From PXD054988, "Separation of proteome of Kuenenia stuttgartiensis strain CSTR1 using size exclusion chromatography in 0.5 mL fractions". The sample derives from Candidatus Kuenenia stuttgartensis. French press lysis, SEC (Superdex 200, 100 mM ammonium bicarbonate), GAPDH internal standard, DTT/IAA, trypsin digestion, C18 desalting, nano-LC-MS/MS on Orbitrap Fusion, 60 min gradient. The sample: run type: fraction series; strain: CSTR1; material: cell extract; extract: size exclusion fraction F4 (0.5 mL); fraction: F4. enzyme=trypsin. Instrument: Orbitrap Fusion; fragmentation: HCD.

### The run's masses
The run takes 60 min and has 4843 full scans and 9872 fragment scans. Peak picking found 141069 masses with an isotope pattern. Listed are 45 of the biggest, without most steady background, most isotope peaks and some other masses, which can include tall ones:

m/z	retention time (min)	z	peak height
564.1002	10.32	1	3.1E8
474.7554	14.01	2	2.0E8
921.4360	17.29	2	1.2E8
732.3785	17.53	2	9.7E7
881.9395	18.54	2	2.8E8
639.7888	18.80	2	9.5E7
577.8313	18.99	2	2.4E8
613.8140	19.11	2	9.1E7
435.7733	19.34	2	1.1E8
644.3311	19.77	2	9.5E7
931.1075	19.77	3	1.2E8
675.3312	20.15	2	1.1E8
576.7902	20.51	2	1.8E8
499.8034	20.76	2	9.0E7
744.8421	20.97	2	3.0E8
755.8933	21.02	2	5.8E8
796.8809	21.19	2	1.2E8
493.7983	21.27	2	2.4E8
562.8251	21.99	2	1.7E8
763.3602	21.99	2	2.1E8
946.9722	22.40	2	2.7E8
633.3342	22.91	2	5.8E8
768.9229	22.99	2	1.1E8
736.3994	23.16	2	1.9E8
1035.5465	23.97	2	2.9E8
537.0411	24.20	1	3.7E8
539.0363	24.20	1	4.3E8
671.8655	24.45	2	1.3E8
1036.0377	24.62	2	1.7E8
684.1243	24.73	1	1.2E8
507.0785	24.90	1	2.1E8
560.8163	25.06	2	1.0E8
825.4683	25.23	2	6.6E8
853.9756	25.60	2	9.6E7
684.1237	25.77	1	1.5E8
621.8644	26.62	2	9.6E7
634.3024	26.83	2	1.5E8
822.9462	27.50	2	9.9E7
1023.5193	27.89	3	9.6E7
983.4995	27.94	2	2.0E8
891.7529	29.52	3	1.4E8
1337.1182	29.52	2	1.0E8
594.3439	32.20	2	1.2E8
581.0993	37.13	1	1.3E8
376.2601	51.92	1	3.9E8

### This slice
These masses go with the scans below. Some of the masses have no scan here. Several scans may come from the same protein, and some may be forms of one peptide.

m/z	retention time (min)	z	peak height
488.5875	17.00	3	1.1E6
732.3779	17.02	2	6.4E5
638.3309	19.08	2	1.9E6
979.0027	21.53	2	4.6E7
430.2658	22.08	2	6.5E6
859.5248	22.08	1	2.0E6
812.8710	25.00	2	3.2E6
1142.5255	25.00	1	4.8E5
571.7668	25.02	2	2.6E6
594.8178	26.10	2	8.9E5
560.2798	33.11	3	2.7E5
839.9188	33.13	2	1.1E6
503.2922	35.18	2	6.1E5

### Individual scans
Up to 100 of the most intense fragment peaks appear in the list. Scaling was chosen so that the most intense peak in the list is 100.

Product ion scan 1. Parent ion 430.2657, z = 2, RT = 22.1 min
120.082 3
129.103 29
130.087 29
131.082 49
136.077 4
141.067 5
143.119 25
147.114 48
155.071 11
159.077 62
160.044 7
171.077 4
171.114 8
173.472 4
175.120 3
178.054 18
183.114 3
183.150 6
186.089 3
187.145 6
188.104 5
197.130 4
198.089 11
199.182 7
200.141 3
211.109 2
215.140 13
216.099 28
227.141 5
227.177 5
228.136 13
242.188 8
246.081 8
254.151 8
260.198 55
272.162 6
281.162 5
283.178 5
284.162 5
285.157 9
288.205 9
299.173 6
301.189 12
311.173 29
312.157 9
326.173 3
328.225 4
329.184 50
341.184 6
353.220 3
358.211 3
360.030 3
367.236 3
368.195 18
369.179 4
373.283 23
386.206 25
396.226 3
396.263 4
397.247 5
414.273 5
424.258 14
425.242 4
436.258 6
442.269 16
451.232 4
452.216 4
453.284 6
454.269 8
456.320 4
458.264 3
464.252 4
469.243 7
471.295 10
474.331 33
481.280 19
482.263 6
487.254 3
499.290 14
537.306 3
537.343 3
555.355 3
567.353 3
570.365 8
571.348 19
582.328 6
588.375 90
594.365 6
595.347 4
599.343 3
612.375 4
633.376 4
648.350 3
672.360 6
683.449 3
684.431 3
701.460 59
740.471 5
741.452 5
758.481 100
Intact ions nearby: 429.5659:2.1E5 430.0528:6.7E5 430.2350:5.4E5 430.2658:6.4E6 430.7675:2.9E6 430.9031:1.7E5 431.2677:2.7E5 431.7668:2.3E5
Marked peaks: 758.481 y_7, 588.375 y_5, 159.077 b_2, 701.460 y_6, 260.198 y_2, 329.184 int(LNT), 131.082 a_2, 147.114 y_1, 474.331 y_4, 129.103 y_1-H2O, 311.173 int(LNT-H2O), 130.087 y_1-NH3, 216.099 int(NT), 143.119 int(GL-CO), 386.206 b_4, 373.283 y_3, 571.348 y_5-NH3, 368.195 b_4-H2O, 442.269 int(LNTL), 215.140 int(TL), 228.136 int(LN), 198.089 int(NT-H2O), 285.157 int(GLN), 171.114 int(GL), 254.151 b_3-H2O, 242.188 y_2-H2O, 570.365 y_5-H2O, 469.243 b_5-H2O, 199.182 int(LL-CO), 272.162 b_3, 187.145 int(TL-CO), 582.328 b_6-H2O, 740.471 y_7-H2O, 741.452 y_7-NH3, 141.067 b_2-H2O, 227.177 int(LL), 188.104 int(NT-CO), 369.179 b_4-NH3, 328.225 int(TLL), 456.320 y_4-H2O, 197.130 int(TL-H2O), 683.449 y_6-H2O, 487.254 b_5, 684.431 y_6-NH3, 200.141 int(LN-CO), 358.211 a_4
Candidate: TGLNTLLK
Est. probability: 0.99
Could also be: -
From: Conserved hypothetical cytochrome bc (Fusion) protein (qrc, Q1Q1H2, Kuenenia stuttgartiensis)

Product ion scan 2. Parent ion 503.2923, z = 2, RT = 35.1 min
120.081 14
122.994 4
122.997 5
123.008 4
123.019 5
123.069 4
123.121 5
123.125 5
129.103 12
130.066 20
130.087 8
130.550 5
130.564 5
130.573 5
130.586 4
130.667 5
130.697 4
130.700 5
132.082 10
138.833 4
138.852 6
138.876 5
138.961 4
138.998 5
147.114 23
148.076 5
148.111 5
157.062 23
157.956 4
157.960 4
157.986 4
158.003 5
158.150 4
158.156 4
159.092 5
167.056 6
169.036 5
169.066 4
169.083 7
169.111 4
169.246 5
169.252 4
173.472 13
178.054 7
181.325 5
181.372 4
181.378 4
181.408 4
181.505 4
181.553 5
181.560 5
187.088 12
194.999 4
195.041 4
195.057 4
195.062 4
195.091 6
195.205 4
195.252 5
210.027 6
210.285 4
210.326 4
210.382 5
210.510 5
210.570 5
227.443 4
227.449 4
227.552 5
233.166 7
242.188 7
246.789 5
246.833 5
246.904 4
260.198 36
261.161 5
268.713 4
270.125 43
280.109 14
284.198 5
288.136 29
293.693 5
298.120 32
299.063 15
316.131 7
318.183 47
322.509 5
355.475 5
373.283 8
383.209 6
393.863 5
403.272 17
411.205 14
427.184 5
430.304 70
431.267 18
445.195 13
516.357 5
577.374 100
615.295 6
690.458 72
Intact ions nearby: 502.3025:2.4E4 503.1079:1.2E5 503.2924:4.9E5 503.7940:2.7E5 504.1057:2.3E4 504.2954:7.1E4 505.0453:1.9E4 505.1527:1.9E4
Marked peaks: 577.374 y_5, 690.458 y_6, 430.304 y_4, 318.183 int(LFG), 260.198 y_2, 298.120 b_2-H2O, 288.136 a_2, 147.114 y_1, 431.267 int(LFGL), 120.081 imm(F), 411.205 b_3-H2O, 129.103 y_1-H2O, 373.283 y_3, 130.087 y_1-NH3, 233.166 int(LF-CO), 242.188 y_2-H2O, 316.131 b_2, 615.295 b_5-H2O, 159.092 imm(W), 284.198 int(GLL), 261.161 int(LF)
Candidate: EWLFGLLK
Est. probability: 0.99
Could also be: -
From: Conserved hypothetical cytochrome bc (Fusion) protein (qrc, Q1Q1H2, Kuenenia stuttgartiensis)

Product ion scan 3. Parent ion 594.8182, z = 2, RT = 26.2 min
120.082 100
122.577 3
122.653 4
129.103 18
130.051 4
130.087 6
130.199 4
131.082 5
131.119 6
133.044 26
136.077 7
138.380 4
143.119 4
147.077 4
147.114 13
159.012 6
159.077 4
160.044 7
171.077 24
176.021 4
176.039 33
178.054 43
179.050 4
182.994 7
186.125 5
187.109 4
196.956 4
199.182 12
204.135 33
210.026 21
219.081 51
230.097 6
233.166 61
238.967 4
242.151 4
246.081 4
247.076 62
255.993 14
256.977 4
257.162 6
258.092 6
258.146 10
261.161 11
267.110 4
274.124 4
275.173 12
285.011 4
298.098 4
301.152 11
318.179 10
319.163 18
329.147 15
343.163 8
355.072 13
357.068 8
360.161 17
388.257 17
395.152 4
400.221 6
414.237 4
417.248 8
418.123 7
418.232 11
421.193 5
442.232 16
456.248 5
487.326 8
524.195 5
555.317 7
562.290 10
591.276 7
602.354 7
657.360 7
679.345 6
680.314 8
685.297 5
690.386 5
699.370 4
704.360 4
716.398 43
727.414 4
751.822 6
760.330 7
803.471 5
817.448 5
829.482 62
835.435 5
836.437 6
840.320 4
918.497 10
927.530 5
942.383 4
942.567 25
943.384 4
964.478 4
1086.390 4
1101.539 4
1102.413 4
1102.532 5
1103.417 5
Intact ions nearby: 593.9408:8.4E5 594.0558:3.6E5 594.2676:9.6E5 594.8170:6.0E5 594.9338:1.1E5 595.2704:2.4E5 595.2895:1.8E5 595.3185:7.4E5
Marked peaks: 829.482 y_7, 247.076 b_2, 219.081 a_2, 716.398 y_6, 942.567 y_8, 129.103 y_1-H2O, 360.161 b_3, 388.257 y_3, 442.232 int(INDV), 329.147 int(NDV), 147.114 y_1, 275.173 y_2, 258.146 y_2-NH3, 487.326 y_4, 343.163 int(IND), 602.354 y_5, 130.087 y_1-NH3, 257.162 y_2-H2O, 456.248 int(IIND), 699.370 y_6-NH3
Candidate: DMIINDVIQK
Est. probability: 0.99
Could also be: -
From: DUF1858 domain-containing protein (KsCSTR_08870, Q1PZ66, Kuenenia stuttgartiensis)
Probable second peptide in the scan: FLC(cam)PC(cam)HEGVFDVNGK, charge 3, m/z 593.60; its peaks: 204.135 y_2, 261.161 b_2, 318.179 y_3, 417.248 y_4, 421.193 b_3, 679.345 y_6, 835.435 y_8, 964.478 y_9, 1101.539 y_10

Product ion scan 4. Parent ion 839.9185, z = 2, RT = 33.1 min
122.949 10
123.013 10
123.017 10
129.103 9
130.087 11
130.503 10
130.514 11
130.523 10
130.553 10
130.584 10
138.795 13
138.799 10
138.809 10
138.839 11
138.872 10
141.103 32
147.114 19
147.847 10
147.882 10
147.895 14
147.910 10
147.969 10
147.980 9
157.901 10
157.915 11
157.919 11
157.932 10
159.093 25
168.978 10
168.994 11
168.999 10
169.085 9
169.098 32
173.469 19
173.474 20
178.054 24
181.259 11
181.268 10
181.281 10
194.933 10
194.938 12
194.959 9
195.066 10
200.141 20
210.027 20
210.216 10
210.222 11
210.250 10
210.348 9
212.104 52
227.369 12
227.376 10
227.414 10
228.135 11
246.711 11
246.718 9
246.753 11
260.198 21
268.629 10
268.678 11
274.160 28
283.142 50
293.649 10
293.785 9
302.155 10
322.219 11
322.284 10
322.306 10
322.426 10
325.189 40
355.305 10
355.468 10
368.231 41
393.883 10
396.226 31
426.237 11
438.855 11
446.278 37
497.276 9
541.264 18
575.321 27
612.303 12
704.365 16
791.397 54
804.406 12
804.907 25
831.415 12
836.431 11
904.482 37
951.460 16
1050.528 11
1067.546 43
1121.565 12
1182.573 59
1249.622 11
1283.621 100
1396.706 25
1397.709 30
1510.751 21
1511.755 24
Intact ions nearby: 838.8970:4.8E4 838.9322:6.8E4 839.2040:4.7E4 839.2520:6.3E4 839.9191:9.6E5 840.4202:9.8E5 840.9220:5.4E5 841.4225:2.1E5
Marked peaks: 1283.621 y_10, 1182.573 y_9, 791.397 y_6, 212.104 int(PN), 283.142 b_3, 1067.546 y_8, 368.231 a_4, 325.189 int(PNL), 446.278 y_3, 904.482 y_7, 169.098 b_2, 141.103 a_2, 396.226 b_4, 1397.709 y_11 isotope, 575.321 y_4, 1396.706 y_11, 159.093 imm(W), 1511.755 y_12 isotope, 260.198 y_2, 1510.751 y_12, 200.141 int(NL-CO), 147.114 y_1, 541.264 int(PNLTD), 704.365 y_5, 612.303 b_6, 804.406 y_13++, 831.415 precursor-NH3++, 426.237 int(PNLT), 1050.528 y_8-NH3, 130.087 y_1-NH3, 228.135 int(NL), 497.276 b_5, 129.103 y_1-H2O
Candidate: APNLTDYLSEEWLK
Est. probability: 0.99
Could also be: -
From: Conserved hypothetical cytochrome bc (Fusion) protein (qrc, Q1Q1H2, Kuenenia stuttgartiensis)

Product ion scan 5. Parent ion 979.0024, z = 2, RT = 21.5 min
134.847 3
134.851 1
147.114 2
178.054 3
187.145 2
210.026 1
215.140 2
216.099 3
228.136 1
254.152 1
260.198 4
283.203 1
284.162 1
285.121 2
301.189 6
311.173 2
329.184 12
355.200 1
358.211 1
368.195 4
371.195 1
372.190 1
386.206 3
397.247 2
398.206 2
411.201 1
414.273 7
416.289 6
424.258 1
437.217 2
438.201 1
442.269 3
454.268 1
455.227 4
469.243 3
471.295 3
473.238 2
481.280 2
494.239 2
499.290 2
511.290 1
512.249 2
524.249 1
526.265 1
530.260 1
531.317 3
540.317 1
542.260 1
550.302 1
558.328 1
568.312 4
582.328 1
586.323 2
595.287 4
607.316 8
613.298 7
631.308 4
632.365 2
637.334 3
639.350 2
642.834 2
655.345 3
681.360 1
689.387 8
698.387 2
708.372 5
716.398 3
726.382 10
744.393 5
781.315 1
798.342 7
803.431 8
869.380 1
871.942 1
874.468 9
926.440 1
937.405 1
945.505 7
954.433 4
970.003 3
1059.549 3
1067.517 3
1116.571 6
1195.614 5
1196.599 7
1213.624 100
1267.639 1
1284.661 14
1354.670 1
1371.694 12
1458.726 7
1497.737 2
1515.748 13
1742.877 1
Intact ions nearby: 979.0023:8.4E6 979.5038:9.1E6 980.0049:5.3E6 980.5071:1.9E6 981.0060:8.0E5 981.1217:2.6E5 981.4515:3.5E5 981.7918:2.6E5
Marked peaks: none
Candidate: unassigned

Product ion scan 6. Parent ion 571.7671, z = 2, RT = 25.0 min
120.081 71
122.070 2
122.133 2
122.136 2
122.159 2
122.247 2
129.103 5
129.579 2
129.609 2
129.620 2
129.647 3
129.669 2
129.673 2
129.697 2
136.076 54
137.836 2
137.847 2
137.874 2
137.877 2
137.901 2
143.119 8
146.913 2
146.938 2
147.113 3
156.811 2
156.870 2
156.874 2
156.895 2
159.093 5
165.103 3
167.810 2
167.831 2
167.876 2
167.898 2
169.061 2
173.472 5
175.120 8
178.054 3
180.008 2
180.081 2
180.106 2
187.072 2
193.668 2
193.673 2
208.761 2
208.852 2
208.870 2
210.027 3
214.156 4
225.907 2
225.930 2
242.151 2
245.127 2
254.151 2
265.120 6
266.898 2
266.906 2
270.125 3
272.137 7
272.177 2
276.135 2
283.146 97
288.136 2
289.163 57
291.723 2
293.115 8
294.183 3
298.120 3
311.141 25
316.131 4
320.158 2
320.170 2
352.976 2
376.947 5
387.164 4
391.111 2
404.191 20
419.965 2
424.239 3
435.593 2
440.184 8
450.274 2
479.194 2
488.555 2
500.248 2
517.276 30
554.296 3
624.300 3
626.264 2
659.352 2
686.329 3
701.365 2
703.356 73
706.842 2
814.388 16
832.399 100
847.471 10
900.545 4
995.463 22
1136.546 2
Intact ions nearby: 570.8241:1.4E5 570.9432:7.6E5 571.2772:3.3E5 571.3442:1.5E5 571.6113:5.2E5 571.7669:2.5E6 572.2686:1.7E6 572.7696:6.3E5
Marked peaks: 832.399 y_6, 283.146 a_2, 703.356 y_5, 120.081 imm(F), 289.163 y_2, 136.076 imm(Y), 517.276 y_4, 311.141 b_2, 995.463 y_7, 404.191 y_3, 814.388 y_6-H2O, 293.115 int(YE), 175.120 y_1, 440.184 b_3, 272.137 y_2-NH3, 265.120 int(YE-CO), 159.093 imm(W), 387.164 y_3-NH3, 316.131 int(EW), 686.329 y_5-NH3, 298.120 int(EW-H2O), 288.136 int(EW-CO), 479.194 int(YEW), 626.264 b_4, 500.248 y_4-NH3
Candidate: FYEWIDNR
Est. probability: 0.99
Could also be: -
From: Conserved hypothetical cytochrome bc (Fusion) protein (qrc, Q1Q1H2, Kuenenia stuttgartiensis)

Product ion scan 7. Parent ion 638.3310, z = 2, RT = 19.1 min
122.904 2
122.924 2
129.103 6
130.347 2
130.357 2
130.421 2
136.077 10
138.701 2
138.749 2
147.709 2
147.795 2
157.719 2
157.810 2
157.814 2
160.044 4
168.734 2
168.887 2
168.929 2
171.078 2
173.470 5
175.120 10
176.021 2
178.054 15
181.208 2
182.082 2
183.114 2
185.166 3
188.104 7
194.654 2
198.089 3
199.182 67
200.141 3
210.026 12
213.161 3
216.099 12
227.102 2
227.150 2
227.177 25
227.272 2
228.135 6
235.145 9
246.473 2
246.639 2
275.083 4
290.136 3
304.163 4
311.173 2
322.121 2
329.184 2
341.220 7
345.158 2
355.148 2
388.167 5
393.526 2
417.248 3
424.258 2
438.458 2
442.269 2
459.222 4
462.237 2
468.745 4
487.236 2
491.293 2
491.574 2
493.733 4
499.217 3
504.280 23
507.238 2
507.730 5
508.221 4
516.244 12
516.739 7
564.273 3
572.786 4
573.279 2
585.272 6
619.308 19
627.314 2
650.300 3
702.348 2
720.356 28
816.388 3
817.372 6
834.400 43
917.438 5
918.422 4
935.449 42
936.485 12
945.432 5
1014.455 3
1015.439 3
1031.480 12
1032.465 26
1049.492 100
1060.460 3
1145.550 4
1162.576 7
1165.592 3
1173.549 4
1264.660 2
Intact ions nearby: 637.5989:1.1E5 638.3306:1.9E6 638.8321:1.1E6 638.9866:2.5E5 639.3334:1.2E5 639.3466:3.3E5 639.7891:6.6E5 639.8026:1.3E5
Marked peaks: 1049.492 y_9, 199.182 a_2, 834.400 y_7, 935.449 y_8, 720.356 y_6, 1032.465 y_9-NH3, 227.177 b_2, 504.280 y_4, 619.308 y_5, 516.244 y_9-H2O++, 1031.480 y_9-H2O, 216.099 int(NT), 175.120 y_1, 188.104 int(NT-CO), 341.220 b_3, 1162.576 y_10, 516.739 y_9-NH3++, 228.135 int(LN), 817.372 y_7-NH3, 917.438 y_8-H2O, 459.222 y_8-H2O++, 1145.550 y_10-NH3, 572.786 y_10-H2O++, 304.163 y_2, 918.422 y_8-NH3, 198.089 int(NT-H2O), 816.388 y_7-H2O, 417.248 y_3, 200.141 int(LN-CO), 573.279 y_10-NH3++, 329.184 int(LNT), 311.173 int(LNT-H2O), 442.269 b_4, 424.258 b_4-H2O, 702.348 y_6-H2O
Candidate: LLNTNTDSLER
Est. probability: 0.99
Could also be: -
From: Conserved hypothetical cytochrome bc (Fusion) protein (qrc, Q1Q1H2, Kuenenia stuttgartiensis)

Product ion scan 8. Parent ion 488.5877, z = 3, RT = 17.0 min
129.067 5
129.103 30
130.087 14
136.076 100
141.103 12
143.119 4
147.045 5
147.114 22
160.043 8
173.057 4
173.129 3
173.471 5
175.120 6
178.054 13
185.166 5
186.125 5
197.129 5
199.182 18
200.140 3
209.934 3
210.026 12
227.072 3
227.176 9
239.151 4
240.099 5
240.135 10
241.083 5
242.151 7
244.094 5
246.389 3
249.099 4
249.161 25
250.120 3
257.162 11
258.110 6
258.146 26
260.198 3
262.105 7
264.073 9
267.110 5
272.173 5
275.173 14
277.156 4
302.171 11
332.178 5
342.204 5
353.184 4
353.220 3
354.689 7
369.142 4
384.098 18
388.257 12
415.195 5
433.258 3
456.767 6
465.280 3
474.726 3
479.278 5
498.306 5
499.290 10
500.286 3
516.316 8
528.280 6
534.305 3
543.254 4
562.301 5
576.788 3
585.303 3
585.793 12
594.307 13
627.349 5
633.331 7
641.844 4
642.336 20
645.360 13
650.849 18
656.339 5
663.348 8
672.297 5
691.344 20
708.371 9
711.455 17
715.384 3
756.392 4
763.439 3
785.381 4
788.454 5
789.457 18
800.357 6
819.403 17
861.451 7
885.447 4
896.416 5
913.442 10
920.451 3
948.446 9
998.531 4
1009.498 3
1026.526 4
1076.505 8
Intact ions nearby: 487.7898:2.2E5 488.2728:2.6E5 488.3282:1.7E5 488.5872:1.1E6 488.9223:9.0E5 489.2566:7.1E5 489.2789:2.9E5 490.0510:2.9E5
Marked peaks: 136.076 imm(Y), 129.103 y_1-H2O, 258.146 y_2-NH3, 249.161 a_2, 147.114 y_1, 642.336 y_10-NH3++, 691.344 b_5, 650.849 y_10++, 819.403 b_6, 130.087 y_1-NH3, 275.173 y_2, 594.307 y_9++, 645.360 y_5, 585.793 y_9-NH3++, 388.257 y_3, 257.162 y_2-H2O, 499.290 y_4-NH3, 948.446 b_7, 1076.505 b_8, 516.316 y_4, 663.348 a_5, 242.151 int(QI), 258.110 int(EQ), 528.280 int(LREE), 562.301 b_4, 240.099 int(EQ-H2O), 627.349 y_5-H2O, 415.195 int(REE), 498.306 y_4-H2O, 641.844 y_10-H2O++, 756.392 y_6-NH3, 543.254 int(REEQ), 277.156 b_2, 474.726 b_7++, 920.451 a_7, 433.258 b_3, 534.305 a_4, 585.303 y_9-H2O++
Candidate: YLREEQEQIQK
Est. probability: 0.99
Could also be: -
From: Acetyl-coenzyme A carboxylase carboxyl transferase subunit alpha (accA, Q1PYS7, Kuenenia stuttgartiensis)

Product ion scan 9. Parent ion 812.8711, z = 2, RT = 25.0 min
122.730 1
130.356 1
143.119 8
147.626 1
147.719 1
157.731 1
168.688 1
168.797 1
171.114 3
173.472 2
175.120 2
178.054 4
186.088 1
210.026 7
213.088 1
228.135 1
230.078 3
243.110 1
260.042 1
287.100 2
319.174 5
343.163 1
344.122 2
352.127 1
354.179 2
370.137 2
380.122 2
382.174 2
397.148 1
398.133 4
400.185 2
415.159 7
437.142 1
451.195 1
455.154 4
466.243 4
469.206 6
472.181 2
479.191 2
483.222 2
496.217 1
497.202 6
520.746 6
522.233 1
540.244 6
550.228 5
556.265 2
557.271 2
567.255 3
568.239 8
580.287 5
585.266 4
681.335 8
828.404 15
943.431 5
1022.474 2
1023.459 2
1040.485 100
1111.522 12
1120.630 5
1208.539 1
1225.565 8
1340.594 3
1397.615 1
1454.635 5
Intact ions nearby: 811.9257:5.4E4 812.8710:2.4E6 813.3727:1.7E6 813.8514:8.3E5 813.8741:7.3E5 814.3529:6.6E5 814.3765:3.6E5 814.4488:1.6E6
Marked peaks: 1040.485 y_9, 828.404 y_7, 1111.522 y_10, 568.239 b_7-NH3, 1225.565 y_11, 681.335 y_6, 143.119 a_2, 520.746 y_9++, 497.202 b_6-NH3, 319.174 y_3, 943.431 y_8, 580.287 y_5, 1454.635 y_14, 585.266 b_7, 466.243 y_4, 230.078 int(DN), 567.255 b_7-H2O, 171.114 b_2, 1340.594 y_12, 1022.474 y_9-H2O, 1023.459 y_9-NH3, 344.122 int(GGDN), 382.174 b_5-H2O, 400.185 b_5, 287.100 int(GDN), 557.271 a_7, 175.120 y_1, 556.265 y_10++, 343.163 int(IGGD), 1397.615 y_13, 1208.539 y_11-NH3, 228.135 b_3, 186.088 int(NA), 213.088 int(PD), 496.217 b_6-H2O
Candidate: GIGGDNAPDFTNFGSR
Est. probability: 0.99
Could also be: -
From: Conserved hypothetical cytochrome bc (Fusion) protein (qrc, Q1Q1H2, Kuenenia stuttgartiensis)

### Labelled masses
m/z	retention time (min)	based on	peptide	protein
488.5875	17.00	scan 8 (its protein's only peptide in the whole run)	YLREEQEQIQK	accA (rests on one peptide)
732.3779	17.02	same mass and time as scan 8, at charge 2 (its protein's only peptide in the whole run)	YLREEQEQIQK	accA (rests on one peptide)
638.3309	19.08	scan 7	LLNTNTDSLER	qrc
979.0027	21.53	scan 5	not assigned	-
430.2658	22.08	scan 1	TGLNTLLK	qrc
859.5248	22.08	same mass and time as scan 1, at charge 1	TGLNTLLK	qrc
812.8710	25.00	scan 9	GIGGDNAPDFTNFGSR	qrc
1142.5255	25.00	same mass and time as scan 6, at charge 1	FYEWIDNR	qrc
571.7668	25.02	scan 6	FYEWIDNR	qrc
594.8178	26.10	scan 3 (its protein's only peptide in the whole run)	DMIINDVIQK	DUF1858 domain-containing protein (Q1PZ66) (rests on one peptide)
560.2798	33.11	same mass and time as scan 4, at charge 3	APNLTDYLSEEWLK	qrc
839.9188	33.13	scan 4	APNLTDYLSEEWLK	qrc
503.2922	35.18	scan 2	EWLFGLLK	qrc

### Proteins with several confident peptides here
- Scans 1, 2, 4, 6, 7 and 9: 6 peptides of Conserved hypothetical cytochrome bc (Fusion) protein (qrc, Q1Q1H2, Kuenenia stuttgartiensis). These scans cover residues 5-20, 412-435, 473-483 and 508-521 of its 630 residues.